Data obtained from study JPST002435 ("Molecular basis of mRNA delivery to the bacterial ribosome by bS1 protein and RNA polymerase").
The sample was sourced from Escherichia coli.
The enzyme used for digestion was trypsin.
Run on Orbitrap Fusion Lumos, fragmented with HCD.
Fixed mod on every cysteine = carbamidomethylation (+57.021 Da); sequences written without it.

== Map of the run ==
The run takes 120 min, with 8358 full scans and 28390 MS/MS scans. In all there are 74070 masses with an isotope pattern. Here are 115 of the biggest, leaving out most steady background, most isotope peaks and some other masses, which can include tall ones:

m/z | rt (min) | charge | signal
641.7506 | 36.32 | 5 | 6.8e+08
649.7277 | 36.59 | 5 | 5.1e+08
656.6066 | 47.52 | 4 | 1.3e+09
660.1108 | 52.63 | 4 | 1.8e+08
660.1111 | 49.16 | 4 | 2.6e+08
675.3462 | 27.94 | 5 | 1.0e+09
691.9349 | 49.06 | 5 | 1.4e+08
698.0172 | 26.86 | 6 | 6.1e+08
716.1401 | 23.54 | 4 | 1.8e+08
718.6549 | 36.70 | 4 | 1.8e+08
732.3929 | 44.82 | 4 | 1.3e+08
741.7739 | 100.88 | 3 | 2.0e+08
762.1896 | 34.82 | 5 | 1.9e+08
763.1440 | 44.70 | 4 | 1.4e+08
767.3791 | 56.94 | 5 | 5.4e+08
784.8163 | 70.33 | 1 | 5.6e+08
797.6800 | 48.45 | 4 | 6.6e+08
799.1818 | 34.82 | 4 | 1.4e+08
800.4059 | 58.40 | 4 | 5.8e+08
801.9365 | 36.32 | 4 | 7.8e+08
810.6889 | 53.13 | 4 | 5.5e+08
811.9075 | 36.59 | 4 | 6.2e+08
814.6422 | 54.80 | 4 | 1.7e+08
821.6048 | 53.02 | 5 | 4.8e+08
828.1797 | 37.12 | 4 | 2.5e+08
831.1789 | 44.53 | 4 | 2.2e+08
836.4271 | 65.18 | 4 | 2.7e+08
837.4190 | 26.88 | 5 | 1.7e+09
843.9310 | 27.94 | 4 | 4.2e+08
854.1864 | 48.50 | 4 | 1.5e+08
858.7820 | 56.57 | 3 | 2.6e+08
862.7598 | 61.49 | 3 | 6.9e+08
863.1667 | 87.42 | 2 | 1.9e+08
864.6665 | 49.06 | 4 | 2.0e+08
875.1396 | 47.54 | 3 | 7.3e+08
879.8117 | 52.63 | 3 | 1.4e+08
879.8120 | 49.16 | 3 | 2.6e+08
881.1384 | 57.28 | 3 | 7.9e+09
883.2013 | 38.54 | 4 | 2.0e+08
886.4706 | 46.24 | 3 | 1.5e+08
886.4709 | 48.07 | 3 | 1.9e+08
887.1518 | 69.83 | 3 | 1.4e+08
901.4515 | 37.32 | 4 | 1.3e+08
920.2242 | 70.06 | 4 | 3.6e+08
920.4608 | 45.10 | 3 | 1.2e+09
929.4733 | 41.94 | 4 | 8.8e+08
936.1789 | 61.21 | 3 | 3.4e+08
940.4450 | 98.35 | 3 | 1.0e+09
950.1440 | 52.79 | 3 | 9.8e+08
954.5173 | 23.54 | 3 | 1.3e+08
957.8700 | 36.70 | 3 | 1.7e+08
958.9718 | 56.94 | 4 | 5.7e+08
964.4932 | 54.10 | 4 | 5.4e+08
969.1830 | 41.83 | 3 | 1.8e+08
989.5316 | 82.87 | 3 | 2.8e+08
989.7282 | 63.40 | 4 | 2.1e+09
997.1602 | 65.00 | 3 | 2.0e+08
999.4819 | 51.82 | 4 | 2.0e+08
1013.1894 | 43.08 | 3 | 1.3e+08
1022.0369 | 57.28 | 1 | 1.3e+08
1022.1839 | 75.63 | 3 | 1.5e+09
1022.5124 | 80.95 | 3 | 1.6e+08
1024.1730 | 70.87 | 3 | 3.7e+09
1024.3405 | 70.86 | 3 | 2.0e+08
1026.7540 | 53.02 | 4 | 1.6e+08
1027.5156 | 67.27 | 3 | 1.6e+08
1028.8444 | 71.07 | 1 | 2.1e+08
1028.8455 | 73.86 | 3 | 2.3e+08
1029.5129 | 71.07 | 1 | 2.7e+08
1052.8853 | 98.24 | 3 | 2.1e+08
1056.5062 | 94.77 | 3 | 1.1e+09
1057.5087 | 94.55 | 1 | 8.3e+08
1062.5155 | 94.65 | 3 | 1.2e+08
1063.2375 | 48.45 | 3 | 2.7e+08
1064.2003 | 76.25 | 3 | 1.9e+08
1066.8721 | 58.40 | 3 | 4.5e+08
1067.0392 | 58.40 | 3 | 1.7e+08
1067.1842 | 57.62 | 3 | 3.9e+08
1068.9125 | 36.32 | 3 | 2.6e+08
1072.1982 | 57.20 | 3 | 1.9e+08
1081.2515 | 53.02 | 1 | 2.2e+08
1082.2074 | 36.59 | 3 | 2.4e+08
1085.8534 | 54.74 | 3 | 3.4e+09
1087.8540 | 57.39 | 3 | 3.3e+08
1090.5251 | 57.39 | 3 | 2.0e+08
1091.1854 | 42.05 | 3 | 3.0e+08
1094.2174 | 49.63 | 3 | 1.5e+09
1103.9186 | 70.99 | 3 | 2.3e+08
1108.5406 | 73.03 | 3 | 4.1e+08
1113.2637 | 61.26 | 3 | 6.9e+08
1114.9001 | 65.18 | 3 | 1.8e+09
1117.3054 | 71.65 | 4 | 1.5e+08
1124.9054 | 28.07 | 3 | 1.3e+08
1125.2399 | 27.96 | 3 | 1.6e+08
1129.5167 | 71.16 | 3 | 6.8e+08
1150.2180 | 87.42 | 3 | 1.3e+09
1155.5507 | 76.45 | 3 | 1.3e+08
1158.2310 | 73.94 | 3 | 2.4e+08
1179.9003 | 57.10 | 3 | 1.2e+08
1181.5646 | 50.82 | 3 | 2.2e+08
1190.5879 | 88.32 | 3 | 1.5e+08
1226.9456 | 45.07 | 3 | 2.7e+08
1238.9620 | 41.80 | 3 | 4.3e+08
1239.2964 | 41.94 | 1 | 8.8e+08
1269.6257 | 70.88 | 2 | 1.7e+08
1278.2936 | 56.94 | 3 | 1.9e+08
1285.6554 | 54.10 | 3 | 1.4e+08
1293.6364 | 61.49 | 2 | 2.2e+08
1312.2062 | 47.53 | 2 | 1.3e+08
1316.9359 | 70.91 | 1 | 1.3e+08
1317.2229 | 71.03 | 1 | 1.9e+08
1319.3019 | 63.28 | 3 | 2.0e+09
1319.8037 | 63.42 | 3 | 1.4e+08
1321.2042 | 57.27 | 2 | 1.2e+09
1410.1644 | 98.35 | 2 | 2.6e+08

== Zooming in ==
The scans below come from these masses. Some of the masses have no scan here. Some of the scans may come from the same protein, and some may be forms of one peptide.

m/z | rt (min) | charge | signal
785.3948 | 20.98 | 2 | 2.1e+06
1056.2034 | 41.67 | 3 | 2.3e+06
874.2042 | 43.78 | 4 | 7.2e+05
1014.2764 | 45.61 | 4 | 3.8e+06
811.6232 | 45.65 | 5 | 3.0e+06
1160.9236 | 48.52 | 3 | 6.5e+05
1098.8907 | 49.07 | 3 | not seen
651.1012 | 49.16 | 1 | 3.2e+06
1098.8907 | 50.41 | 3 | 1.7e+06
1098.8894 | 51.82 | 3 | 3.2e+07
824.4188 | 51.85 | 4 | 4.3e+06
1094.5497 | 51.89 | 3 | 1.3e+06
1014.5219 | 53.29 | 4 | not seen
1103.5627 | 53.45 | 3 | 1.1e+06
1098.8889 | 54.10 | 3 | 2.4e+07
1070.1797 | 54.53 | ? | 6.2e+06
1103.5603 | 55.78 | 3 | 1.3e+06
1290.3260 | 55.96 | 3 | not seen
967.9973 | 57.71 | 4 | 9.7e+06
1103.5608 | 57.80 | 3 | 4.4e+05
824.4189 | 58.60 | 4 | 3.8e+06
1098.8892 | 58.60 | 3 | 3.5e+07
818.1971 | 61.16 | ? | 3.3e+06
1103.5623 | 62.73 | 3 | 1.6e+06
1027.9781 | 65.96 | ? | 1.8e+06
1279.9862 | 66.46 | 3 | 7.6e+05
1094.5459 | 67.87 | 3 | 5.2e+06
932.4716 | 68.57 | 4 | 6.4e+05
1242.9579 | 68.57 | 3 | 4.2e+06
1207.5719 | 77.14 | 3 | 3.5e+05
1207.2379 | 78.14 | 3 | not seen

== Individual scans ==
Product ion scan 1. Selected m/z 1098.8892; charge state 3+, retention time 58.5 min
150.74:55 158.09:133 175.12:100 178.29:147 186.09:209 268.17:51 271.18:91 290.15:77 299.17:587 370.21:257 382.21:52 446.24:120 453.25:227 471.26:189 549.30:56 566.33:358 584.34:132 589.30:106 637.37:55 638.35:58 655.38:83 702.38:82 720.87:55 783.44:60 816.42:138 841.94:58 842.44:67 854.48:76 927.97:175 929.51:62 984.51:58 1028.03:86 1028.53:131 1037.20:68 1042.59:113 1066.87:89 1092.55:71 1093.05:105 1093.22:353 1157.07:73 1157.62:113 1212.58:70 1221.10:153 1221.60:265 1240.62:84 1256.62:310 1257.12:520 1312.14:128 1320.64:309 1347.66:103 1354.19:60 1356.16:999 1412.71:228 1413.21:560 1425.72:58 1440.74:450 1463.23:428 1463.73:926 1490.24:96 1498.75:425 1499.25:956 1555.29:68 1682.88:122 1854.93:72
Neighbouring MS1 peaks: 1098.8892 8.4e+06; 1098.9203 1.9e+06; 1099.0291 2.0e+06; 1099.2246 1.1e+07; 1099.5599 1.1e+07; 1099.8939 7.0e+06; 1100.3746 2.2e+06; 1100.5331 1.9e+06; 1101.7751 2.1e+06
Call: NALATIAQAQEESLGDNKPADDLLNLE(+14.02)GVDR
Estimated probability: 90%
Annotated peaks:
y1: 175.12
y2: 290.15
y4: 446.24
y5: 589.30
y6: 702.38
y7: 816.42
y8: 929.51
y9: 1042.59
y10: 1157.62
y13++: 720.87
y15: 1682.88
y15++: 841.94
y18++: 984.51
y19++: 1028.03
y20++: 1092.55
y21++: 1157.07
y22++: 1221.10
y23++: 1256.62
y24++: 1320.64
y25++: 1356.16
y26++: 1412.71
y27++: 1463.23
y28++: 1498.75
y29++: 1555.29
y29+++: 1037.20
b2: 186.09
b3: 299.17
b4: 370.21
b5: 471.26
b6: 584.34
b7: 655.38
b8: 783.44
b9: 854.48
b12: 1240.62
b14: 1440.74
b18: 1854.93
b18++: 927.97
y22-NH3++: 1212.58
y24-NH3++: 1312.14
y25-NH3++: 1347.66
y28-NH3++: 1490.24
b5-H2O: 453.25
b6-H2O: 566.33
b7-H2O: 637.37
b7-NH3: 638.35
a2: 158.09
a3: 271.18
precursor-NH3+++: 1093.22
y15++ 13C: 842.44
y19++ 13C: 1028.53
y20++ 13C: 1093.05
y22++ 13C: 1221.60
y23++ 13C: 1257.12
y26++ 13C: 1413.21
y27++ 13C: 1463.73
y28++ 13C: 1499.25

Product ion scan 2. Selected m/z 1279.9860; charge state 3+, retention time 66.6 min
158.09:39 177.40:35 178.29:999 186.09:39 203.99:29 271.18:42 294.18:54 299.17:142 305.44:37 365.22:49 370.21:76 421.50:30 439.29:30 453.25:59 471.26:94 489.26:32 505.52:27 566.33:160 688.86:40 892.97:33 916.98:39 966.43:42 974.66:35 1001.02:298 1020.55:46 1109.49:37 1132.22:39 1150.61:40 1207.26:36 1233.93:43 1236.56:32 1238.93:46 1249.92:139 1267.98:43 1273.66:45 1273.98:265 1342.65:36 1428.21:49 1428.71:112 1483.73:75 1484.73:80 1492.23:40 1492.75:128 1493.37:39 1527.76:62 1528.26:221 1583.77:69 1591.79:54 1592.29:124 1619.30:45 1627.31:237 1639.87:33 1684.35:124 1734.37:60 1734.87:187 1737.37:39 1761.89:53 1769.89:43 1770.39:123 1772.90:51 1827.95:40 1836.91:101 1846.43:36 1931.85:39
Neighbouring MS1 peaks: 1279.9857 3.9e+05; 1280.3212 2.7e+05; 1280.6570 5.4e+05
Call: NALATIAQAQEESLGDN(-17.03)KPADDLLNLEGVDRDLAFK
Estimated probability: 35%
Annotated peaks:
y2: 294.18
y3: 365.22
y9: 1020.55
y12++: 688.86
y16++: 916.98
y18++: 1001.02
y26++: 1428.71
y27++: 1492.75
y28++: 1528.26
y29++: 1592.29
y31++: 1684.35
y32++: 1734.87
y33++: 1770.39
b2: 186.09
b3: 299.17
b4: 370.21
b5: 471.26
b33++: 1737.37
b34++: 1772.90
b35++: 1846.43
y27-H2O++: 1483.73
y29-NH3++: 1583.77
y30-NH3++: 1619.30
y33-NH3++: 1761.89
b5-H2O: 453.25
b6-H2O: 566.33
a2: 158.09
a3: 271.18
precursor-H2O+++: 1273.98

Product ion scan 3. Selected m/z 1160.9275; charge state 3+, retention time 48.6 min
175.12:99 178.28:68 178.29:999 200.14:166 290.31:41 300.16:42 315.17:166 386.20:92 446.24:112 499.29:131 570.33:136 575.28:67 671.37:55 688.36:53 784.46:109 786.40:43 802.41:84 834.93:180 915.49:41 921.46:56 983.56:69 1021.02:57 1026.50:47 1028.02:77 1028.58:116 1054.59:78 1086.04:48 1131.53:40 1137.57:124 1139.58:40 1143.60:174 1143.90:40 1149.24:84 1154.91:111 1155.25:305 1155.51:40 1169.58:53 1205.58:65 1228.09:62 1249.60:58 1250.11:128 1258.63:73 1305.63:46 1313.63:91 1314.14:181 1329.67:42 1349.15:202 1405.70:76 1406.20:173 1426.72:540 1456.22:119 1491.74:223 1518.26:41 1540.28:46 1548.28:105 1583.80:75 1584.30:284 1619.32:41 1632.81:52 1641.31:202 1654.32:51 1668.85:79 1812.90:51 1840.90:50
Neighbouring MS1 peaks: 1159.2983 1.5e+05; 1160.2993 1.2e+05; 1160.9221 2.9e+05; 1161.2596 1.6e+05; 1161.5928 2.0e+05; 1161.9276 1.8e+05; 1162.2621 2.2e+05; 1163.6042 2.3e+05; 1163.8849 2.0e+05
Call: AKN(+0.98)ALATIAQAQEESLGDNKPADDLLNLEGVDR
Estimated probability: 99%
Annotated peaks:
y1: 175.12
y4: 446.24
y5: 575.28
y6: 688.36
y7: 802.41
y8: 915.49
y9: 1028.58
y10: 1143.60
y11: 1258.63
y12: 1329.67
y13: 1426.72
y15: 1668.85
y15++: 834.93
y17: 1840.90
y19++: 1021.02
y23++: 1249.60
y24++: 1313.63
y25++: 1349.15
y26++: 1405.70
y27++: 1456.22
y28++: 1491.74
y29++: 1548.28
y30++: 1583.80
y31++: 1641.31
b2: 200.14
b3: 315.17
b4: 386.20
b5: 499.29
b6: 570.33
b7: 671.37
b8: 784.46
b10: 983.56
b11: 1054.59
b18: 1812.90
b20++: 1028.02
b23++: 1169.58
b29++: 1518.26
y22-NH3++: 1205.58
y31-NH3++: 1632.81
precursor-H2O+++: 1154.91
precursor-NH3+++: 1155.25
internal N(+0.98)AL: 300.16
y23++ 13C: 1250.11
y24++ 13C: 1314.14
y26++ 13C: 1406.20

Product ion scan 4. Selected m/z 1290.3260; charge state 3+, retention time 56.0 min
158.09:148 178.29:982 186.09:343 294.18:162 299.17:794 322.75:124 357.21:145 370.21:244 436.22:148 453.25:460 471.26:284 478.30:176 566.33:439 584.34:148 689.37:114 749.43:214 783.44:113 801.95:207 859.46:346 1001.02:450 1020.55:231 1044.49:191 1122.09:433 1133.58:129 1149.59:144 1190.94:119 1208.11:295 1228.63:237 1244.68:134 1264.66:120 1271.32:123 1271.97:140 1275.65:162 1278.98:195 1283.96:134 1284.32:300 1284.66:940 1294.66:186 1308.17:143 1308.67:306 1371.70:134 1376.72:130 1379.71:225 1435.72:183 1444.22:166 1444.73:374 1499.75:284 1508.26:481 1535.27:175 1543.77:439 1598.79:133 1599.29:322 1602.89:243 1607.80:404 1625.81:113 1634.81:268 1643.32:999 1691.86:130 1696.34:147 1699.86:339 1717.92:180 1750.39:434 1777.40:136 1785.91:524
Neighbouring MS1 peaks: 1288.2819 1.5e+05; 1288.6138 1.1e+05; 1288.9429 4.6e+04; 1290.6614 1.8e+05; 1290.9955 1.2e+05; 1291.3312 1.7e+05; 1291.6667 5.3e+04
Against scan 1, the neutral mass is about 574.31 Da heavier. The peaks in common include that scan's b2, b3, b4, b5, b6 and b8. Moved by the same mass, divided by the ion's charge: that scan's y1 to 749.43 (y6 here), y4 to 1020.55 (y9 here), y20++ to 1379.71 (y25++ here), y21++ to 1444.22 (y26++ here), y22++ to 1508.26 (y27++ here).
Call: NALATIAQAQEE(+14.02)SLGDNKPADDLLNLEGVDRDLAFK
Estimated probability: 85%
Alternative assignments: NALATIAQAQE(+14.02)ESLGDNKPADDLLNLEGVDRDLAFK (confidence 5%)
Annotated peaks, assuming the first:
y2: 294.18
y4: 478.30
y6: 749.43
y9: 1020.55
y10: 1149.59
y12: 1376.72
y14: 1602.89
y14++: 801.95
y15: 1717.92
y15++: 859.46
y18++: 1001.02
y20++: 1122.09
y22++: 1208.11
y23++: 1264.66
y24++: 1308.17
y25++: 1379.71
y26++: 1444.22
y27++: 1508.26
y28++: 1543.77
y29++: 1607.80
y30++: 1643.32
y31++: 1699.86
y32++: 1750.39
y33++: 1785.91
y33+++: 1190.94
y34+++: 1228.63
b2: 186.09
b3: 299.17
b4: 370.21
b5: 471.26
b6: 584.34
b8: 783.44
b32++: 1696.34
y26-NH3++: 1435.72
y27-NH3++: 1499.75
y28-NH3++: 1535.27
y29-H2O++: 1598.79
y29-NH3++: 1599.29
y30-NH3++: 1634.81
y33-NH3++: 1777.40
b5-H2O: 453.25
b6-H2O: 566.33
b28-H2O++: 1444.73
a2: 158.09
precursor-H2O+++: 1284.32
precursor-NH3+++: 1284.66
internal ALAT: 357.21
y24++ 13C: 1308.67

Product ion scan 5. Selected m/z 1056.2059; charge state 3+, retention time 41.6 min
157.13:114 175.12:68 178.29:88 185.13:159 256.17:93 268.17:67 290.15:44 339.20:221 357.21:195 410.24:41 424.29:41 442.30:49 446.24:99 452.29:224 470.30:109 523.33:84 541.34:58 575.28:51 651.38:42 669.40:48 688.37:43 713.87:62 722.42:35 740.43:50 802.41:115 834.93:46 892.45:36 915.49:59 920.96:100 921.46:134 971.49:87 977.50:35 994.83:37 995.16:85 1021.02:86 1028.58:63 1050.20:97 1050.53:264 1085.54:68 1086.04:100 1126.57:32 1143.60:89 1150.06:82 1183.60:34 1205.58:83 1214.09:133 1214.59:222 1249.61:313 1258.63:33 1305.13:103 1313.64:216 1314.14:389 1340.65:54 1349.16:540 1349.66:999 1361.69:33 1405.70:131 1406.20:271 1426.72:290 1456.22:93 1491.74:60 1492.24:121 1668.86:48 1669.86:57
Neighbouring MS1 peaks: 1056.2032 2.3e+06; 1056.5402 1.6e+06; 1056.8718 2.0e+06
Compared with scan 1, this peptide measures about 128.05 Da lighter. The peaks in common include that scan's y1, y2 and y4. Moved by the same mass: that scan's y7 to 688.37 (y6 here).
Call: ALATIAQAQEESLGDNKPADDLLNLEGVDR
Estimated probability: 99%
Annotated peaks:
y1: 175.12
y2: 290.15
y4: 446.24
y5: 575.28
y6: 688.37
y7: 802.41
y8: 915.49
y9: 1028.58
y10: 1143.60
y11: 1258.63
y13: 1426.72
y13++: 713.87
y15: 1668.86
y15++: 834.93
y16++: 892.45
y17++: 920.96
y18++: 977.50
y19++: 1021.02
y20++: 1085.54
y21++: 1150.06
y22++: 1214.09
y23++: 1249.61
y24++: 1313.64
y25++: 1349.16
y26++: 1405.70
y27++: 1456.22
y28++: 1491.74
y28+++: 994.83
b2: 185.13
b3: 256.17
b4: 357.21
b5: 470.30
b6: 541.34
b7: 669.40
b8: 740.43
b11: 1126.57
y22-NH3++: 1205.58
y24-NH3++: 1305.13
y25-NH3++: 1340.65
b4-H2O: 339.20
b5-H2O: 452.29
b6-H2O: 523.33
b7-H2O: 651.38
b8-H2O: 722.42
a2: 157.13
a5: 442.30
precursor-H2O+++: 1050.20
precursor-NH3+++: 1050.53
y17++ 13C: 921.46
y28+++ 13C: 995.16
y20++ 13C: 1086.04
y22++ 13C: 1214.59
y24++ 13C: 1314.14
y25++ 13C: 1349.66
y26++ 13C: 1406.20
y28++ 13C: 1492.24
y15 13C: 1669.86

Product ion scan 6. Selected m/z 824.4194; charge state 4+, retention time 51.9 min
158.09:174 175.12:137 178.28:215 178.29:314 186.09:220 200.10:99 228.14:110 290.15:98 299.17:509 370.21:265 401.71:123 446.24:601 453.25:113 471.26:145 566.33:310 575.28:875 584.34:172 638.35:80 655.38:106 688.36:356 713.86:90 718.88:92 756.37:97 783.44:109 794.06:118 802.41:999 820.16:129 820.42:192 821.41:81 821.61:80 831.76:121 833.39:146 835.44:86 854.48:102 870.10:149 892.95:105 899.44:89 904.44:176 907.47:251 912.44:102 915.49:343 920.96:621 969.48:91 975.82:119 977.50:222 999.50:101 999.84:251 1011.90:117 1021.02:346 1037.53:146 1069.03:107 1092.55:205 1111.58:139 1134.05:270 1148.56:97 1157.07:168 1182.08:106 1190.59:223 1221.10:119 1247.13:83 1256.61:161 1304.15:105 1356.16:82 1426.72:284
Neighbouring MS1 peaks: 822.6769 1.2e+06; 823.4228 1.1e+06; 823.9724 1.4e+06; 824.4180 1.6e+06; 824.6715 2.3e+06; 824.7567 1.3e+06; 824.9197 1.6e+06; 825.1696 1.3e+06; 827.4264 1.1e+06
Same neutral mass as scan 1, at another charge, but 7 min earlier. A modification may sit on another residue here, which would move the fragments between the two sites. The peaks in common include that scan's y1, y2, y4, y20++, y21++, y22++, y23++ and y25++.
Call: NALATIAQAQEE(+14.02)SLGDNKPADDLLNLEGVDR
Estimated probability: 85%
Annotated peaks:
y1: 175.12
y2: 290.15
y4: 446.24
y5: 575.28
y6: 688.36
y7: 802.41
y7++: 401.71
y8: 915.49
y13: 1426.72
y13++: 713.86
y17++: 920.96
y18++: 977.50
y19++: 1021.02
y20++: 1092.55
y21++: 1157.07
y22++: 1221.10
y23++: 1256.61
y25++: 1356.16
y25+++: 904.44
y27+++: 975.82
y28+++: 999.50
b2: 186.09
b3: 299.17
b4: 370.21
b5: 471.26
b6: 584.34
b7: 655.38
b8: 783.44
b9: 854.48
b11: 1111.58
b22++: 1134.05
b23++: 1190.59
b24++: 1247.13
b25++: 1304.15
y17-NH3++: 912.44
y21-NH3++: 1148.56
b5-H2O: 453.25
b6-H2O: 566.33
b7-NH3: 638.35
b23-NH3++: 1182.08
a2: 158.09
precursor-NH3++++: 820.16
internal AQ: 200.10
internal LN: 228.14
precursor-NH3++++ 13C: 820.42
y28+++ 13C: 999.84

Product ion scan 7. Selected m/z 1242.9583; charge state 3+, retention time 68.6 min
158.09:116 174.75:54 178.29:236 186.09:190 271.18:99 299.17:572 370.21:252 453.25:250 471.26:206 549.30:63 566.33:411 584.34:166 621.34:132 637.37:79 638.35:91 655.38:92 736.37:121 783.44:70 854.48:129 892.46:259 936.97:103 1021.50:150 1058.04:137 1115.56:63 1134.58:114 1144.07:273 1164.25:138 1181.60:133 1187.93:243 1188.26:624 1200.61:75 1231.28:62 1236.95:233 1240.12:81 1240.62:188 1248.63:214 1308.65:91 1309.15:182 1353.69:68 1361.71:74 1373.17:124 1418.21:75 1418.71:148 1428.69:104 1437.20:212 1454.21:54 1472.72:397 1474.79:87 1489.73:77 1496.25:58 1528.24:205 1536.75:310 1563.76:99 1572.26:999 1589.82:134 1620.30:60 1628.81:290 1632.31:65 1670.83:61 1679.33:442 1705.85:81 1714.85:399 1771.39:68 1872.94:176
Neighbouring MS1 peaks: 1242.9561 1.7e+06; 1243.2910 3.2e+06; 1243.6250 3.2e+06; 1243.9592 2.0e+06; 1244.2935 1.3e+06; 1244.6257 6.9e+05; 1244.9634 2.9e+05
Against scan 4, the neutral mass is about 142.10 Da lighter. The peaks in common include scan 4's b2, b3, b4, b5, b6 and b8. Moved by the same mass, divided by the ion's charge: that scan's y25++ to 1308.65 (y24++ here), y26++ to 1373.17 (y25++ here), y27++ to 1437.20 (y26++ here), y28++ to 1472.72 (y27++ here), y29++ to 1536.75 (y28++ here).
Call: NALATIAQAQEESLGDNKPADDLLNLEGVDRDLAF
Estimated probability: 99%
Annotated peaks:
y5: 621.34
y6: 736.37
y8: 892.46
y9: 1021.50
y10: 1134.58
y11: 1248.63
y12: 1361.71
y13: 1474.79
y14: 1589.82
y17: 1872.94
y17++: 936.97
y19++: 1058.04
y20++: 1115.56
y21++: 1144.07
y22++: 1200.61
y24++: 1308.65
y25++: 1373.17
y26++: 1437.20
y27++: 1472.72
y28++: 1536.75
y29++: 1572.26
y30++: 1628.81
y31++: 1679.33
y32++: 1714.85
y33++: 1771.39
b2: 186.09
b3: 299.17
b4: 370.21
b5: 471.26
b6: 584.34
b7: 655.38
b8: 783.44
b9: 854.48
b12: 1240.62
b24++: 1240.12
b26++: 1353.69
b27++: 1418.21
b29++: 1496.25
y26-NH3++: 1428.69
y28-NH3++: 1528.24
y29-NH3++: 1563.76
y30-NH3++: 1620.30
y31-NH3++: 1670.83
y32-H2O++: 1705.85
b5-H2O: 453.25
b6-H2O: 566.33
b7-H2O: 637.37
b7-NH3: 638.35
a2: 158.09
a3: 271.18
precursor-H2O+++: 1236.95
y24++ 13C: 1309.15
b27++ 13C: 1418.71

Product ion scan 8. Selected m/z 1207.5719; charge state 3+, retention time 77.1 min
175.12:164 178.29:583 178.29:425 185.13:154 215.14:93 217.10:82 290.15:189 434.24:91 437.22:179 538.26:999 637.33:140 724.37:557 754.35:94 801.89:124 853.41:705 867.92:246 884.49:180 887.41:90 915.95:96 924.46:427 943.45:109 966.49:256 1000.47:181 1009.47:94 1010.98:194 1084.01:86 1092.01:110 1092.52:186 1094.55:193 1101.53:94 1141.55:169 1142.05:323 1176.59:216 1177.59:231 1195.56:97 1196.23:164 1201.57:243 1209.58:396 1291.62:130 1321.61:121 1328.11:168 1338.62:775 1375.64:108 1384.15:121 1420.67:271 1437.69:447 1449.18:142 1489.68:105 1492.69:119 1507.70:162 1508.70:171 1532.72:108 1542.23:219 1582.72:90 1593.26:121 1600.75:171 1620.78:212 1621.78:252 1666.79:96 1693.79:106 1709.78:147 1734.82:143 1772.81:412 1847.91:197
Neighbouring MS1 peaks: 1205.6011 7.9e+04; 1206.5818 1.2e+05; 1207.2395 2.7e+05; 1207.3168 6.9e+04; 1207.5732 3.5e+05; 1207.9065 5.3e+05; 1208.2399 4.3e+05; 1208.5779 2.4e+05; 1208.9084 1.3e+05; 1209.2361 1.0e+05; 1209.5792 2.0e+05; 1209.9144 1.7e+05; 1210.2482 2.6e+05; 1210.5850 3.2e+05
Call: EITLEAARYEDESLNLGDYVEDQIESVTFDR as its M+1 isotope
Estimated probability: 90%
Annotated peaks:
y1: 175.12
y2: 290.15
y3: 437.22
y4: 538.26
y5: 637.33
y6: 724.37
y7: 853.41
y8: 966.49
y9: 1094.55
y10: 1209.58
y11: 1338.62
y12: 1437.69
y13: 1600.75
y15: 1772.81
y16++: 943.45
y17++: 1000.47
b8: 884.49
b10: 1176.59
b11: 1291.62
b12: 1420.67
b13: 1507.70
b13++: 754.35
b14: 1620.78
b15: 1734.82
b15++: 867.92
b16: 1847.91
b16++: 924.46
b19++: 1092.01
b20++: 1141.55
b24++: 1384.15
y26-H2O++: 1508.70
b8-NH3++: 434.24
b13-H2O: 1489.68
b14-H2O++: 801.89
b16-NH3++: 915.95
b24-NH3++: 1375.64
b27-H2O++: 1532.72
a2: 215.14
precursor-NH3+++: 1201.57
b19++ 13C: 1092.52
b20++ 13C: 1142.05
b10 13C: 1177.59
b14 13C: 1621.78

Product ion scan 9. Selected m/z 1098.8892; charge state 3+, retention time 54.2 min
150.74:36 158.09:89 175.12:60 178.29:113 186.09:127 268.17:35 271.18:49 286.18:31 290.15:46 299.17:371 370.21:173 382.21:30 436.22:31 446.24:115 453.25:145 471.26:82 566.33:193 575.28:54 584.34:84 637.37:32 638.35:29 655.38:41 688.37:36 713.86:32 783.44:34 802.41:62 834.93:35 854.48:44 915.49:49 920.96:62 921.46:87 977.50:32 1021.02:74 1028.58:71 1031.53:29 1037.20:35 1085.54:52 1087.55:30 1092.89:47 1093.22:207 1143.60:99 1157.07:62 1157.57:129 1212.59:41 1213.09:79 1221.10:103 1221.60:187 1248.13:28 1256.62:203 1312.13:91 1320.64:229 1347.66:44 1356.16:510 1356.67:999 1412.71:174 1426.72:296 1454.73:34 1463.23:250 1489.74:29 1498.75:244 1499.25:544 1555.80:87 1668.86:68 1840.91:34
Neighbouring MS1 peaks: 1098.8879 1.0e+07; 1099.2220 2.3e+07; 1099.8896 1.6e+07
Same precursor as scan 1, but 4 min earlier. A modification may sit on another residue here, which would move the fragments between the two sites. Recurring here: scan 1's y22++, y23++, y24++, y25++, y26++, y27++, y28++ and y29+++.
Call: NALATIAQAQE(+14.02)ESLGDNKPADDLLNLEGVDR
Estimated probability: 85%
Alternative assignments: NALATIAQAQEE(+14.02)SLGDNKPADDLLNLEGVDR (confidence 5%)
Annotated peaks, assuming the first:
y1: 175.12
y2: 290.15
y4: 446.24
y5: 575.28
y6: 688.37
y7: 802.41
y8: 915.49
y9: 1028.58
y10: 1143.60
y13: 1426.72
y13++: 713.86
y15: 1668.86
y15++: 834.93
y17: 1840.91
y17++: 920.96
y18++: 977.50
y19++: 1021.02
y20++: 1085.54
y21++: 1157.07
y22++: 1221.10
y23++: 1256.62
y24++: 1320.64
y25++: 1356.16
y26++: 1412.71
y27++: 1463.23
y28++: 1498.75
y29+++: 1037.20
b2: 186.09
b3: 299.17
b4: 370.21
b5: 471.26
b6: 584.34
b7: 655.38
b8: 783.44
b9: 854.48
y22-NH3++: 1212.59
y24-NH3++: 1312.13
y25-NH3++: 1347.66
y28-H2O++: 1489.74
b5-H2O: 453.25
b6-H2O: 566.33
b7-H2O: 637.37
b7-NH3: 638.35
a2: 158.09
a3: 271.18
precursor-H2O+++: 1092.89
precursor-NH3+++: 1093.22
internal LAT-H2O: 268.17
internal LAT: 286.18
y17++ 13C: 921.46
y21++ 13C: 1157.57
y22-NH3++ 13C: 1213.09
y22++ 13C: 1221.60
y25++ 13C: 1356.67
y28++ 13C: 1499.25

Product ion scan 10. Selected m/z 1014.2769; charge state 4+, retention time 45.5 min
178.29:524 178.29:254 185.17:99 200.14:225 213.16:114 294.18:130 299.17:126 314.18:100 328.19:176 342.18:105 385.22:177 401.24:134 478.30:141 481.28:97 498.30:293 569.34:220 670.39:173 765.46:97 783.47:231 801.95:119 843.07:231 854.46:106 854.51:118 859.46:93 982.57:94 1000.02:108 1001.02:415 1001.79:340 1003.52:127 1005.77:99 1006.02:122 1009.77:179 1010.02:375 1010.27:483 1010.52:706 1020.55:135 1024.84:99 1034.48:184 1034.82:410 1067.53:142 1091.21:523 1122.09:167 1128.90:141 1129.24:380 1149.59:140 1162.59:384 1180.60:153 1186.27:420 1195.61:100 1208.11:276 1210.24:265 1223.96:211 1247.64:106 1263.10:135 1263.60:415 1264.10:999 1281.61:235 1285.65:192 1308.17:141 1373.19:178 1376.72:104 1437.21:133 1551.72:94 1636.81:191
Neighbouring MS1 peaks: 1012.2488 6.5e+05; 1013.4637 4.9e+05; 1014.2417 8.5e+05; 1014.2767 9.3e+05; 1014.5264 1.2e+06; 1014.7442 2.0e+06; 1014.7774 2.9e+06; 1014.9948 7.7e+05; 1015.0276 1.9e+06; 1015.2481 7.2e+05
Against scan 4, this peptide measures about 185.12 Da heavier. The peaks in common include that scan's y10, y12, y14++, y15++, y18++, y20++, y22++ and y24++.
Call: AKNALATIAQAQEESLGDNKPADDLLNLEGVDRDLAFK
Estimated probability: 99%
Annotated peaks:
y2: 294.18
y4: 478.30
y9: 1020.55
y10: 1149.59
y12: 1376.72
y14++: 801.95
y15++: 859.46
y18++: 1001.02
y20++: 1122.09
y22++: 1208.11
y24++: 1308.17
y26++: 1437.21
y28+++: 1024.84
y29+++: 1067.53
y30+++: 1091.21
y31+++: 1128.90
y32+++: 1162.59
y33+++: 1186.27
y34+++: 1223.96
y35+++: 1247.64
y36+++: 1285.65
b2: 200.14
b3: 314.18
b4: 385.22
b5: 498.30
b6: 569.34
b7: 670.39
b8: 783.47
b9: 854.51
b10: 982.57
y9-NH3: 1003.52
b5-NH3: 481.28
b8-H2O: 765.46
precursor-H2O++++: 1009.77
precursor-NH3++++: 1010.02
internal NAL: 299.17
precursor-NH3++++ 13C: 1010.27
precursor-NH3++++ 13C2: 1010.52
y31+++ 13C: 1129.24

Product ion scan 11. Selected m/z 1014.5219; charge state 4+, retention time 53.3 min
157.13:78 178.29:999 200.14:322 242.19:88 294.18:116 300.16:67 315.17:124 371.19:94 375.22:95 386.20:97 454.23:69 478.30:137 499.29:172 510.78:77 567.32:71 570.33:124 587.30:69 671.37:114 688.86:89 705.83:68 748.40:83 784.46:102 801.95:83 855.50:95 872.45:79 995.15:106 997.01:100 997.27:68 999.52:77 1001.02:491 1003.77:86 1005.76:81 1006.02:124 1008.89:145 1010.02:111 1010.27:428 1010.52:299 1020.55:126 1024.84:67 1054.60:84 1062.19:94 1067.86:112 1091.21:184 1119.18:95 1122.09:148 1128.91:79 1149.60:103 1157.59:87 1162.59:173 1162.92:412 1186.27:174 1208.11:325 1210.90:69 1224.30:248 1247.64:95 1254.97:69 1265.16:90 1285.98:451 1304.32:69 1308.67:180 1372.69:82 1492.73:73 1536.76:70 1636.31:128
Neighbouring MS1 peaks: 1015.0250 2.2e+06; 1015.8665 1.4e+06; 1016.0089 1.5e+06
Compared with scan 10, the neutral mass is about 0.98 Da heavier. Recurring here: scan 10's y20++, y22++, y28+++, y30+++, y31+++, y32+++, y33+++ and y35+++. Shifted by that mass: scan 10's b3 to 315.17, b4 to 386.20, b5 to 499.29, b6 to 570.33, b7 to 671.37.
Call: AKN(+0.98)ALATIAQAQEESLGDNKPADDLLNLEGVDRDLAFK
Estimated probability: 98%
Annotated peaks:
y2: 294.18
y4: 478.30
y6++: 375.22
y9: 1020.55
y9++: 510.78
y10: 1149.60
y12++: 688.86
y14++: 801.95
y18++: 1001.02
y20++: 1122.09
y20+++: 748.40
y22++: 1208.11
y24+++: 872.45
y25++: 1372.69
y28++: 1536.76
y28+++: 1024.84
y30++: 1636.31
y30+++: 1091.21
y31+++: 1128.91
y32+++: 1162.59
y33+++: 1186.27
y35+++: 1247.64
y36+++: 1285.98
b2: 200.14
b3: 315.17
b4: 386.20
b5: 499.29
b6: 570.33
b7: 671.37
b8: 784.46
b9: 855.50
b11: 1054.60
y27-NH3++: 1492.73
precursor-H2O++++: 1010.02
precursor-NH3++++: 1010.27
internal N(+0.98)AL: 300.16
internal N(+0.98)ALA: 371.19
precursor-NH3++++ 13C: 1010.52
y32+++ 13C: 1162.92

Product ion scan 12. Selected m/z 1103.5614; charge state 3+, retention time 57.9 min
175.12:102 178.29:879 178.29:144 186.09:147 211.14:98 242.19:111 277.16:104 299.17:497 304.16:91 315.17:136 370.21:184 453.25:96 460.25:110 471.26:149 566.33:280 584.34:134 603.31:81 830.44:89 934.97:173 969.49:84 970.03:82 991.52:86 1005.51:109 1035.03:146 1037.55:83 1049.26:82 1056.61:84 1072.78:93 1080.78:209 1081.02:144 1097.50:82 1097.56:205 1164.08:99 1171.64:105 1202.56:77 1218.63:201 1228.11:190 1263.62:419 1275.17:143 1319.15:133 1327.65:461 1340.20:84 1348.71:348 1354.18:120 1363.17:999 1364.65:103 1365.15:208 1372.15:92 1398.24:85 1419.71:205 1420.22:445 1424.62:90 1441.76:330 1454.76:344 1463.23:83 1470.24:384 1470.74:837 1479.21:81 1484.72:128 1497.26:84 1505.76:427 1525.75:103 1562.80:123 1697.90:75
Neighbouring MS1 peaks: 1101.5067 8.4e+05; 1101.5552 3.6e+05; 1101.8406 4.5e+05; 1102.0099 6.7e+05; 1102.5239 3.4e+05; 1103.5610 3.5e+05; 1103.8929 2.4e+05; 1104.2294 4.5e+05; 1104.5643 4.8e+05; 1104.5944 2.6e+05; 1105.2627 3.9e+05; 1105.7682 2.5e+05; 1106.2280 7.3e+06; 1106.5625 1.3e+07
Call: unidentified

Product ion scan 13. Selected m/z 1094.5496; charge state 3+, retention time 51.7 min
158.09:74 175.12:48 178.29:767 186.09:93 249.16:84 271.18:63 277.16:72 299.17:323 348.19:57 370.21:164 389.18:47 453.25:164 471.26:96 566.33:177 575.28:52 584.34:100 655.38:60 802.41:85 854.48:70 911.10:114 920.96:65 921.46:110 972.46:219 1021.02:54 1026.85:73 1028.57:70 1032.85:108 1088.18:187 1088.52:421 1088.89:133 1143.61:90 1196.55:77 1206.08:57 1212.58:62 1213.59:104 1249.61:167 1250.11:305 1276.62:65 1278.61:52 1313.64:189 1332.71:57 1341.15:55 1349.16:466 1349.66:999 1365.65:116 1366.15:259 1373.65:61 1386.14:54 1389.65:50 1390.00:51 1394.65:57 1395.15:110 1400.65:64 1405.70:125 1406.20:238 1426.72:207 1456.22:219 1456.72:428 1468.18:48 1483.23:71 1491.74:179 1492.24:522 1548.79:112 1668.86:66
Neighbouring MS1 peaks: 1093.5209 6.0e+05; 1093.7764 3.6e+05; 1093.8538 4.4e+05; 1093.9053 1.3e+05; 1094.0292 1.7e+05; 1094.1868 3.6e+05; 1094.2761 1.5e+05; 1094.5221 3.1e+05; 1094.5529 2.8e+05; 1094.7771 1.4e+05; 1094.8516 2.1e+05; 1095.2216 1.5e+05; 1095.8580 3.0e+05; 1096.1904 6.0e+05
Call: NALATIAQAQEESLGDNKPADDLLNLEGVDR as its M+1 isotope
Estimated probability: 90%
Annotated peaks:
y1: 175.12
y5: 575.28
y7: 802.41
y9: 1028.57
y10: 1143.61
y13: 1426.72
y15: 1668.86
y17++: 920.96
y19++: 1021.02
y23++: 1249.61
y24++: 1313.64
y25++: 1349.16
y26++: 1405.70
y27++: 1456.22
y28++: 1491.74
b2: 186.09
b3: 299.17
b4: 370.21
b5: 471.26
b6: 584.34
b7: 655.38
b9: 854.48
y28-NH3++: 1483.23
b5-H2O: 453.25
b6-H2O: 566.33
a2: 158.09
a3: 271.18
y17++ 13C: 921.46
y23++ 13C: 1250.11
y25++ 13C: 1349.66
y26++ 13C: 1406.20
y27++ 13C: 1456.72
y28++ 13C: 1492.24

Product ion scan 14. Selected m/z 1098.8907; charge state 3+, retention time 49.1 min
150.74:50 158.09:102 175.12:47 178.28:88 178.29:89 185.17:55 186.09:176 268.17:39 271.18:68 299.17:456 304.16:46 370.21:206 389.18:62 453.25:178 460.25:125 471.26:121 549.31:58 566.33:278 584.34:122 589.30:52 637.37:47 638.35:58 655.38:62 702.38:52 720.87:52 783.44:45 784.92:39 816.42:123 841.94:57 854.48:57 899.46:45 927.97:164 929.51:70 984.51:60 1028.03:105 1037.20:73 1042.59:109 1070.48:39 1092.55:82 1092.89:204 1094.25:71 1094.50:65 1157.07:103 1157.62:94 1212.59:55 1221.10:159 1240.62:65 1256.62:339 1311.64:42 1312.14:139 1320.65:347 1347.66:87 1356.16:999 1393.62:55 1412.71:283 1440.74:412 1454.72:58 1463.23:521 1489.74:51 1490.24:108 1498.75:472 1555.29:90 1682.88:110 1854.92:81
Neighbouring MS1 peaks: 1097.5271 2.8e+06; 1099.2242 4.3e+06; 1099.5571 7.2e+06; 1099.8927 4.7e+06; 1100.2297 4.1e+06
Call: none found

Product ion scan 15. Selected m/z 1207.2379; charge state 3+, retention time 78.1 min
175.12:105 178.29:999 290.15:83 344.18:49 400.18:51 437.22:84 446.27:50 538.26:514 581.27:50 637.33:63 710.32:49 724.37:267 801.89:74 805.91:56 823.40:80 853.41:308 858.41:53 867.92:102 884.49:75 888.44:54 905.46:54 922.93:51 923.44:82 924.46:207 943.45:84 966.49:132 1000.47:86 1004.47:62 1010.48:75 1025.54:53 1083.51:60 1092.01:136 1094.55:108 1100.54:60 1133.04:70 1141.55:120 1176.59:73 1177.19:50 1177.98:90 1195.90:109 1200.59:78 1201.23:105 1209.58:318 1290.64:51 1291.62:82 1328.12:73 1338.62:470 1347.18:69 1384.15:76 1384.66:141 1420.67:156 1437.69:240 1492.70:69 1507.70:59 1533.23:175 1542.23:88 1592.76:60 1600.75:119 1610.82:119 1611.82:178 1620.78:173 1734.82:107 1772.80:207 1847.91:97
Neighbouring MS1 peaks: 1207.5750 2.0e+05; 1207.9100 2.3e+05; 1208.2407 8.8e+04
Call: EITLEAARYEDESLNLGDYVEDQIESVTFDR
Estimated probability: 98%
Annotated peaks:
y1: 175.12
y2: 290.15
y3: 437.22
y4: 538.26
y5: 637.33
y6: 724.37
y7: 853.41
y8: 966.49
y9: 1094.55
y10: 1209.58
y11: 1338.62
y12: 1437.69
y13: 1600.75
y15: 1772.80
y16++: 943.45
y17++: 1000.47
b3: 344.18
b8: 884.49
b10: 1176.59
b11: 1291.62
b12: 1420.67
b13: 1507.70
b14: 1620.78
b15: 1734.82
b15++: 867.92
b16: 1847.91
b16++: 924.46
b18++: 1010.48
b19++: 1092.01
b20++: 1141.55
b24++: 1384.15
b14-H2O++: 801.89
b19-NH3++: 1083.51
b20-NH3++: 1133.04
b27-NH3++: 1533.23
precursor-H2O+++: 1201.23
internal NLGD: 400.18
b24++ 13C: 1384.66

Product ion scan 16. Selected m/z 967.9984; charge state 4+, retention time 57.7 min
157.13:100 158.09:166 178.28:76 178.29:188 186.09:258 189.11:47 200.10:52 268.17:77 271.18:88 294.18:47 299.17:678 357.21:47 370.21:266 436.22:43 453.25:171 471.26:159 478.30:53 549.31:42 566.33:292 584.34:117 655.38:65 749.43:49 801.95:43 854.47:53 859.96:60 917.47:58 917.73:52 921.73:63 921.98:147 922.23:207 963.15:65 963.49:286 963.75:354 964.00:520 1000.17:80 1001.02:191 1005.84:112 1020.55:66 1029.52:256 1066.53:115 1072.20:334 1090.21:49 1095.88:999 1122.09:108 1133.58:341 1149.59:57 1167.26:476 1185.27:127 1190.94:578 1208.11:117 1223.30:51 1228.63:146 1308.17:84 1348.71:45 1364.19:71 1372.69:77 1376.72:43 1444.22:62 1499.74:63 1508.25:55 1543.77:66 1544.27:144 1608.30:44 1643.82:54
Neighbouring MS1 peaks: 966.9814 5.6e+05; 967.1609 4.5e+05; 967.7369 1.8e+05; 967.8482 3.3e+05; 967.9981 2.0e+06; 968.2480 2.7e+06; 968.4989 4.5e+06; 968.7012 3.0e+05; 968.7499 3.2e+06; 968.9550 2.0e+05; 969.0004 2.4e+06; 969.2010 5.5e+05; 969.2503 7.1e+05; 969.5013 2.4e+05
The same neutral mass as scan 4, at another charge, but 2 min later. A modification may sit on another residue here, which would move the fragments between the two sites. Shared peaks include scan 4's y20++, y22++, y24++, y26++, y27++, y28++, y33+++ and y34+++.
Call: NALATIAQAQE(+14.02)ESLGDNKPADDLLNLEGVDRDLAFK
Estimated probability: 75%
Alternative assignments: NALATIAQAQEE(+14.02)SLGDNKPADDLLNLEGVDRDLAFK (confidence 15%)
Annotated peaks, assuming the first:
y2: 294.18
y4: 478.30
y6: 749.43
y9: 1020.55
y10: 1149.59
y12: 1376.72
y14++: 801.95
y18++: 1001.02
y20++: 1122.09
y22++: 1208.11
y24++: 1308.17
y25++: 1372.69
y26++: 1444.22
y26+++: 963.15
y27++: 1508.25
y27+++: 1005.84
y28++: 1543.77
y28+++: 1029.52
y29+++: 1072.20
y30+++: 1095.88
y31+++: 1133.58
y32+++: 1167.26
y33+++: 1190.94
y34+++: 1228.63
y34++++: 921.73
b2: 186.09
b3: 299.17
b4: 370.21
b5: 471.26
b6: 584.34
b7: 655.38
b9: 854.47
y25-NH3++: 1364.19
y27-NH3++: 1499.74
b5-H2O: 453.25
b6-H2O: 566.33
a2: 158.09
a3: 271.18
precursor-H2O++++: 963.49
precursor-NH3++++: 963.75
internal AQ: 200.10
internal ALAT: 357.21
y34++++ 13C: 921.98
y34++++ 13C2: 922.23
precursor-NH3++++ 13C: 964.00
y28++ 13C: 1544.27

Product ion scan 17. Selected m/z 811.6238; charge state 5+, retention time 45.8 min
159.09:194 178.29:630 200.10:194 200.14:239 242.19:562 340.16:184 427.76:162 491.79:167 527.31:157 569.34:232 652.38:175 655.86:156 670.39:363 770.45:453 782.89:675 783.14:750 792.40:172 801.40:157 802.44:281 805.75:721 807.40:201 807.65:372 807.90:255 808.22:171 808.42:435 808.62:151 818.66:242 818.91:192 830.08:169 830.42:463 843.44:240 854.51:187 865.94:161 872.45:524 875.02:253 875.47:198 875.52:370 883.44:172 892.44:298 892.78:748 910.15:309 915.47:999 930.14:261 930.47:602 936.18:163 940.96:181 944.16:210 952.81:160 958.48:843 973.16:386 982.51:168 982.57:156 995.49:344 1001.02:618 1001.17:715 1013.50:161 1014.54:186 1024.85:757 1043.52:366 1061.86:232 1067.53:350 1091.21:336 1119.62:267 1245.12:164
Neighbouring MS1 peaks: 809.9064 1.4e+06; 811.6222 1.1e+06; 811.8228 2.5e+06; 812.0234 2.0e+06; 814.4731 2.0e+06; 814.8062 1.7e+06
Same neutral mass as scan 10, at another charge and at about the same time. The peaks in common include that scan's b6, b7, b9, b10, y18++, y28+++, y29+++ and y30+++.
Call: AKNALATIAQAQEESLGDNKPADDLLNLEGVDRDLAFK
Estimated probability: 90%
Annotated peaks:
y18++: 1001.02
y22+++: 805.75
y23+++: 843.44
y24+++: 872.45
y25+++: 915.47
y26+++: 958.48
y27+++: 1001.17
y28+++: 1024.85
y29+++: 1067.53
y30+++: 1091.21
b2: 200.14
b6: 569.34
b7: 670.39
b9: 854.51
b9++: 427.76
b10: 982.57
b10++: 491.79
b11++: 527.31
b13++: 655.86
b7-H2O: 652.38
precursor-NH3^5: 808.22
precursor-NH3^5 13C: 808.42
precursor-NH3^5 13C2: 808.62

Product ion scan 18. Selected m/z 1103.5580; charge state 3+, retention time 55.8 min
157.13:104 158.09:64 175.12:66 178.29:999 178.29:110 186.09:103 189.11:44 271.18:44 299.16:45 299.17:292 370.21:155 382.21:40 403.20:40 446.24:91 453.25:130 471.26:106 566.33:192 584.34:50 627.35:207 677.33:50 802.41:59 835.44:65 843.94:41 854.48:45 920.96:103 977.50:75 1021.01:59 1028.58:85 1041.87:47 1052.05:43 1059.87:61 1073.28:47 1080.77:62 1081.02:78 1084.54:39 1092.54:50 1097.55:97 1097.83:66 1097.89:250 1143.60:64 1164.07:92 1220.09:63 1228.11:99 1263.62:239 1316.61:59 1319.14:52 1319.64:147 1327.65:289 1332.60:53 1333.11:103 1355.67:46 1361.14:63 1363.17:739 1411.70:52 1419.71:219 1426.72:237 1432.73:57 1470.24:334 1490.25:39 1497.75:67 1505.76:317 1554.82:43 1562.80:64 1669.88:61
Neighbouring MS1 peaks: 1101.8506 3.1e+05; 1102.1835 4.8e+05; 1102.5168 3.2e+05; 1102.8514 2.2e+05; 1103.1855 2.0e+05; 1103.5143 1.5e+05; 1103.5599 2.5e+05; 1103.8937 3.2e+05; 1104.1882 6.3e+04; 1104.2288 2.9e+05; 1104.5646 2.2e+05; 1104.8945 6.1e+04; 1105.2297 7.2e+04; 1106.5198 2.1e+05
Compared with scan 6, this peptide measures about 14.00 Da heavier. The peaks in common include that scan's y1, y4, y7, y13, y17++, y18++, y19++ and y20++. Moved by the same mass, divided by the ion's charge: that scan's y21++ to 1164.07, y22++ to 1228.11, y23++ to 1263.62, y25++ to 1363.17.
Call: NALATIAQAQE(+14.02)E(+14.02)SLGDNKPADDLLNLEGVDR
Estimated probability: 90%
Annotated peaks:
y1: 175.12
y4: 446.24
y7: 802.41
y9: 1028.58
y10: 1143.60
y13: 1426.72
y14: 1554.82
y17++: 920.96
y18++: 977.50
y19++: 1021.01
y20++: 1092.54
y21++: 1164.07
y22++: 1228.11
y23++: 1263.62
y24++: 1327.65
y25++: 1363.17
y26++: 1419.71
y27++: 1470.24
y28++: 1505.76
y29+++: 1041.87
b2: 186.09
b3: 299.17
b4: 370.21
b5: 471.26
b6: 584.34
b9: 854.48
y24-NH3++: 1319.14
b5-H2O: 453.25
b6-H2O: 566.33
a2: 158.09
a3: 271.18
precursor-H2O+++: 1097.55
precursor-NH3+++: 1097.89
y24-NH3++ 13C: 1319.64

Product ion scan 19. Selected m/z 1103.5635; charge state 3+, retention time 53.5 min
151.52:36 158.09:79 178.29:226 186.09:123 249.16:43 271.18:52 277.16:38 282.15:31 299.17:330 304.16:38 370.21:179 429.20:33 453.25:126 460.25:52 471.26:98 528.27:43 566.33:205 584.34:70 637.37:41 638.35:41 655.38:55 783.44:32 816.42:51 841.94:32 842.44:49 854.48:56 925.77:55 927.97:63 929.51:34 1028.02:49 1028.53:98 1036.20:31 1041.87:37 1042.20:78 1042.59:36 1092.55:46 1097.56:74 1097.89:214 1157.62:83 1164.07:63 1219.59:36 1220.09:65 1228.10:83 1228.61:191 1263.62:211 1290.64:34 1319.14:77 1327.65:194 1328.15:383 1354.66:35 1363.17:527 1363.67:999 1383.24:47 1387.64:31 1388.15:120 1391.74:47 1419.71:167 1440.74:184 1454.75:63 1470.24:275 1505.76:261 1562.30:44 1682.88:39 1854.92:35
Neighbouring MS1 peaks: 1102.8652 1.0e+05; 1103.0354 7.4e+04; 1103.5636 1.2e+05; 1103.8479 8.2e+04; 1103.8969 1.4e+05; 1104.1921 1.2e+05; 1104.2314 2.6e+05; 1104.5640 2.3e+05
Call: not identified

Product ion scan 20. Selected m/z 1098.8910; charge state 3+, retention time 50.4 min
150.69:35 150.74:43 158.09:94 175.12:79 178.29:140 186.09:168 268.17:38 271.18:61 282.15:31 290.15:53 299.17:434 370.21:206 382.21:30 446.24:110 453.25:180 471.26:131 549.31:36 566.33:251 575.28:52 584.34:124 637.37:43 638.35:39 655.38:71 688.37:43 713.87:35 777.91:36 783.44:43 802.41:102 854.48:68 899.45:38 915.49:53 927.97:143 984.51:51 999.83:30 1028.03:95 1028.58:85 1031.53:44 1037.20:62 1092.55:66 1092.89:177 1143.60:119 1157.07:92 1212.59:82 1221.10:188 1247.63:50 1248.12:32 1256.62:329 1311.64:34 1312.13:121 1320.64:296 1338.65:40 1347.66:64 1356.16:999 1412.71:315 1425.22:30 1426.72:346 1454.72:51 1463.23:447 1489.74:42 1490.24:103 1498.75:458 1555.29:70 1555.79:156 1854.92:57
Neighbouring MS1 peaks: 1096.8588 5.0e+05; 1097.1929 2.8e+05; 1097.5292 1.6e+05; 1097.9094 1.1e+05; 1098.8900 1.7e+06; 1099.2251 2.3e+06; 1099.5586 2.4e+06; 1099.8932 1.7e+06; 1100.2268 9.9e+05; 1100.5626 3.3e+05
Call: no confident match

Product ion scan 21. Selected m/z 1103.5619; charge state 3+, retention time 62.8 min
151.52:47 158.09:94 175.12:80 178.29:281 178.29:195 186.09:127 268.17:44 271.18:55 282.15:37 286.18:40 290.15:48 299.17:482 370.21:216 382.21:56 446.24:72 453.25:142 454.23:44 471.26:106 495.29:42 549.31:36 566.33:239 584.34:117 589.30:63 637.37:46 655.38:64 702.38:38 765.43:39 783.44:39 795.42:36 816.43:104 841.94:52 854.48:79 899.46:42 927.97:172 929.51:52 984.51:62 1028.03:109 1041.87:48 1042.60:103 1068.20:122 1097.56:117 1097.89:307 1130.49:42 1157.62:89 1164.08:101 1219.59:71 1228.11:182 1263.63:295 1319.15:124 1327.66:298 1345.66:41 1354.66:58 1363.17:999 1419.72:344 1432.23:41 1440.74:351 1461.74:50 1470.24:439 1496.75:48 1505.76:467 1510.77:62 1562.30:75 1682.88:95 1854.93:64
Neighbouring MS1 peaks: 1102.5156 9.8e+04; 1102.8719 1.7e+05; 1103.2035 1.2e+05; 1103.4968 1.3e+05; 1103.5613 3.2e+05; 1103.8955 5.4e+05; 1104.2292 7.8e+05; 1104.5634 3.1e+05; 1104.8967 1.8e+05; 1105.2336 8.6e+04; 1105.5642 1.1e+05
Call: NALATIAQAQEE(+14.02)SLGDNKPADDLLNLE(+14.02)GVDR
Estimated probability: 45%
Alternative assignments: NALATIAQAQE(+14.02)ESLGDNKPADDLLNLE(+14.02)GVDR (confidence 45%)
Annotated peaks, assuming the first:
y1: 175.12
y2: 290.15
y4: 446.24
y5: 589.30
y6: 702.38
y7: 816.43
y8: 929.51
y9: 1042.60
y10: 1157.62
y13: 1440.74
y15: 1682.88
y15++: 841.94
y16++: 899.46
y17: 1854.93
y17++: 927.97
y18++: 984.51
y19++: 1028.03
y21++: 1164.08
y22++: 1228.11
y23++: 1263.63
y24++: 1327.66
y25++: 1363.17
y26++: 1419.72
y27++: 1470.24
y28++: 1505.76
y29++: 1562.30
y29+++: 1041.87
b2: 186.09
b3: 299.17
b4: 370.21
b5: 471.26
b6: 584.34
b7: 655.38
b8: 783.44
b9: 854.48
b27++: 1432.23
y22-NH3++: 1219.59
y24-NH3++: 1319.15
y25-NH3++: 1354.66
y27-NH3++: 1461.74
y28-H2O++: 1496.75
b3-NH3: 282.15
b5-H2O: 453.25
b5-NH3: 454.23
b6-H2O: 566.33
b7-H2O: 637.37
b8-H2O: 765.43
a2: 158.09
a3: 271.18
precursor-H2O+++: 1097.56
precursor-NH3+++: 1097.89
internal LAT-H2O: 268.17
internal LAT: 286.18

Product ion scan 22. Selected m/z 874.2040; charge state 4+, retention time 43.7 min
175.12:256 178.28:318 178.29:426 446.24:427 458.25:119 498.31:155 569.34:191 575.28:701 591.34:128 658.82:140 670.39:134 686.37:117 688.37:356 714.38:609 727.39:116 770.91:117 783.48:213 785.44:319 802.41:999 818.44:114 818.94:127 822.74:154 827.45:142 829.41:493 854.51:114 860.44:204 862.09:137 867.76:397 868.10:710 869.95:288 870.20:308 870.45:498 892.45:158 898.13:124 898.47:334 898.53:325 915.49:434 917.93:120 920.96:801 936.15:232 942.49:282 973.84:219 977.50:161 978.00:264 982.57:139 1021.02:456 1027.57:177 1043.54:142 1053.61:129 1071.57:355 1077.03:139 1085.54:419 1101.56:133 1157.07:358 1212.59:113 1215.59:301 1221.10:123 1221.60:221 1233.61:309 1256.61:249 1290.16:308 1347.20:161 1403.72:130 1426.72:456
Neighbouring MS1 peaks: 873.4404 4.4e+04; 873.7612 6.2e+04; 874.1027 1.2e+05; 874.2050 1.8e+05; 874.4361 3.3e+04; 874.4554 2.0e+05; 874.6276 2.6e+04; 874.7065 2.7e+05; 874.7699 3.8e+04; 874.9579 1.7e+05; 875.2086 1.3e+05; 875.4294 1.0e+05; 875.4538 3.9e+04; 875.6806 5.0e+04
Against scan 18, this peptide measures about 185.13 Da heavier. Shared peaks include that scan's y1, y4, y7, y13, y17++, y18++ and y19++. Shifted by that mass, divided by the ion's charge: that scan's y21++ to 1256.61 (y23++ here).
Call: AKNALATIAQAQE(+14.02)ESLGDNKPADDLLNLEGVDR
Estimated probability: 85%
Alternative assignments: AKNALATIAQAQEE(+14.02)SLGDNKPADDLLNLEGVDR (confidence 5%)
Annotated peaks, assuming the first:
y1: 175.12
y4: 446.24
y5: 575.28
y6: 688.37
y7: 802.41
y8: 915.49
y8++: 458.25
y13: 1426.72
y16++: 892.45
y17++: 920.96
y18++: 977.50
y19++: 1021.02
y20++: 1085.54
y21++: 1157.07
y22++: 1221.10
y23++: 1256.61
b5: 498.31
b6: 569.34
b7: 670.39
b8: 783.48
b9: 854.51
b10: 982.57
b11: 1053.61
b12++: 591.34
b14++: 727.39
b15++: 770.91
b16++: 827.45
b24++: 1233.61
b24+++: 822.74
b25++: 1290.16
b25+++: 860.44
b26+++: 898.13
b27++: 1403.72
b27+++: 936.15
b28+++: 973.84
y8-NH3: 898.47
y20-NH3++: 1077.03
y22-NH3++: 1212.59
b16-H2O++: 818.44
precursor-NH3++++: 869.95
b16-H2O++ 13C: 818.94
precursor-NH3++++ 13C: 870.20
precursor-NH3++++ 13C2: 870.45
y18++ 13C: 978.00
y22++ 13C: 1221.60

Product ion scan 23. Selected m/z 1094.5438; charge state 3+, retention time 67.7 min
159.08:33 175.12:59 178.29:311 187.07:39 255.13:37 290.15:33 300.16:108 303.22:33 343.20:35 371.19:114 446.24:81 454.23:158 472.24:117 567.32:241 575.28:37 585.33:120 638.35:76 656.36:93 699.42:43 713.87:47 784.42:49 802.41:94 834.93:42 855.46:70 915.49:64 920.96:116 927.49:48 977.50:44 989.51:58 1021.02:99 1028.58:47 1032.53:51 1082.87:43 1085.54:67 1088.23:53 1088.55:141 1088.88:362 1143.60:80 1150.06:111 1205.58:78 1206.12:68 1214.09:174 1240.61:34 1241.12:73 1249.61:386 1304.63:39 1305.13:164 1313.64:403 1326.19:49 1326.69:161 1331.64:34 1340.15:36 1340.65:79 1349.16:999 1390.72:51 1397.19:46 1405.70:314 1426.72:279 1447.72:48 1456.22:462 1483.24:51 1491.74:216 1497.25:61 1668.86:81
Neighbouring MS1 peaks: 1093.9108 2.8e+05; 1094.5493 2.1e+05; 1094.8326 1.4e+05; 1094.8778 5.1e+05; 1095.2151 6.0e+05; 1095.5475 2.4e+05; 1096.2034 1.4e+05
Relative to scan 3, the neutral mass is about 199.15 Da lighter. Recurring here: that scan's y15++, y19++, y23++, y24++, y25++, y26++, y27++ and y28++. Shifted by that mass: scan 3's b10 to 784.42 (b8 here).
Call: N(+0.98)ALATIAQAQEESLGDNKPADDLLNLEGVDR
Estimated probability: 98%
Annotated peaks:
y1: 175.12
y2: 290.15
y4: 446.24
y5: 575.28
y7: 802.41
y8: 915.49
y9: 1028.58
y10: 1143.60
y13: 1426.72
y13++: 713.87
y15: 1668.86
y15++: 834.93
y17++: 920.96
y18++: 977.50
y19++: 1021.02
y20++: 1085.54
y21++: 1150.06
y22++: 1214.09
y23++: 1249.61
y24++: 1313.64
y25++: 1349.16
y26++: 1405.70
y27++: 1456.22
y28++: 1491.74
y29+++: 1032.53
b2: 187.07
b3: 300.16
b4: 371.19
b5: 472.24
b6: 585.33
b7: 656.36
b8: 784.42
b9: 855.46
b24++: 1240.61
y22-NH3++: 1205.58
y24-H2O++: 1304.63
y24-NH3++: 1305.13
y25-H2O++: 1340.15
y25-NH3++: 1340.65
y26-NH3++: 1397.19
y27-NH3++: 1447.72
y28-NH3++: 1483.24
b5-H2O: 454.23
b6-H2O: 567.32
b7-H2O: 638.35
a2: 159.08
a4: 343.20
precursor-H2O+++: 1088.55
precursor-NH3+++: 1088.88
b24++ 13C: 1241.12

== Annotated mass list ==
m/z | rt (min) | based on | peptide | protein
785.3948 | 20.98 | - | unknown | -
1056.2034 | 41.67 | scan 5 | ALATIAQAQEESLGDNKPADDLLNLEGVDR | nusA
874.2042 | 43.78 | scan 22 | AKNALATIAQAQE(+14.02)ESLGDNKPADDLLNLEGVDR (site uncertain) | nusA
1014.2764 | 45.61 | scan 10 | AKNALATIAQAQEESLGDNKPADDLLNLEGVDRDLAFK | nusA
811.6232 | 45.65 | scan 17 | AKNALATIAQAQEESLGDNKPADDLLNLEGVDRDLAFK | nusA
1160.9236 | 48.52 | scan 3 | AKN(+0.98)ALATIAQAQEESLGDNKPADDLLNLEGVDR | nusA
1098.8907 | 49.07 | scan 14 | unknown | -
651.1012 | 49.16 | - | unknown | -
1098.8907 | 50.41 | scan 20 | unknown | -
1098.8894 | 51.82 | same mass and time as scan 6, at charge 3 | NALATIAQAQEE(+14.02)SLGDNKPADDLLNLEGVDR | nusA
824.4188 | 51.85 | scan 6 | NALATIAQAQEE(+14.02)SLGDNKPADDLLNLEGVDR | nusA
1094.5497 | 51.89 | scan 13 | NALATIAQAQEESLGDNKPADDLLNLEGVDR as its M+1 isotope | nusA
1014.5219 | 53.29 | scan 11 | AKN(+0.98)ALATIAQAQEESLGDNKPADDLLNLEGVDRDLAFK | nusA
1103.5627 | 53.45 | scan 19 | unknown | -
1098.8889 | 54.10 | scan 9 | NALATIAQAQE(+14.02)ESLGDNKPADDLLNLEGVDR (site uncertain) | nusA
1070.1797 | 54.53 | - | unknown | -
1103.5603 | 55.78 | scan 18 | NALATIAQAQE(+14.02)E(+14.02)SLGDNKPADDLLNLEGVDR | nusA
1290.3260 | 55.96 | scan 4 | NALATIAQAQEE(+14.02)SLGDNKPADDLLNLEGVDRDLAFK (site uncertain) | nusA
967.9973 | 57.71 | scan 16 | NALATIAQAQE(+14.02)ESLGDNKPADDLLNLEGVDRDLAFK (site uncertain) | nusA
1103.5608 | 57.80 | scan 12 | unknown | -
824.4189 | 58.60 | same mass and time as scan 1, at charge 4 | NALATIAQAQEESLGDNKPADDLLNLE(+14.02)GVDR | nusA
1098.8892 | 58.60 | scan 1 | NALATIAQAQEESLGDNKPADDLLNLE(+14.02)GVDR | nusA
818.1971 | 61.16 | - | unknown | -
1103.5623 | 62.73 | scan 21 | NALATIAQAQEE(+14.02)SLGDNKPADDLLNLE(+14.02)GVDR (site uncertain) | nusA
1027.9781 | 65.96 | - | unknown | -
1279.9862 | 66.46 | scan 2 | NALATIAQAQEESLGDN(-17.03)KPADDLLNLEGVDRDLAFK (only a guess) | nusA, if the peptide is right
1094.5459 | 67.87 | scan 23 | N(+0.98)ALATIAQAQEESLGDNKPADDLLNLEGVDR | nusA
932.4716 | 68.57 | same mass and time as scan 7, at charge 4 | NALATIAQAQEESLGDNKPADDLLNLEGVDRDLAF | nusA
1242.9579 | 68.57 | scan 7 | NALATIAQAQEESLGDNKPADDLLNLEGVDRDLAF | nusA
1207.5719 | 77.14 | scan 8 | EITLEAARYEDESLNLGDYVEDQIESVTFDR as its M+1 isotope | nusA
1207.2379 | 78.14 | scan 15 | EITLEAARYEDESLNLGDYVEDQIESVTFDR | nusA

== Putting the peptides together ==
- Scans 1, 3, 4, 5, 6, 7, 8, 9, 10, 11, 13, 15, 16, 17, 18, 21, 22 and 23: 7 peptides of Transcription termination/antitermination protein NusA (nusA, P0AFF8). These scans cover residues 74-104 and 410-447 of its 495 residues. Scan 2 may belong here too.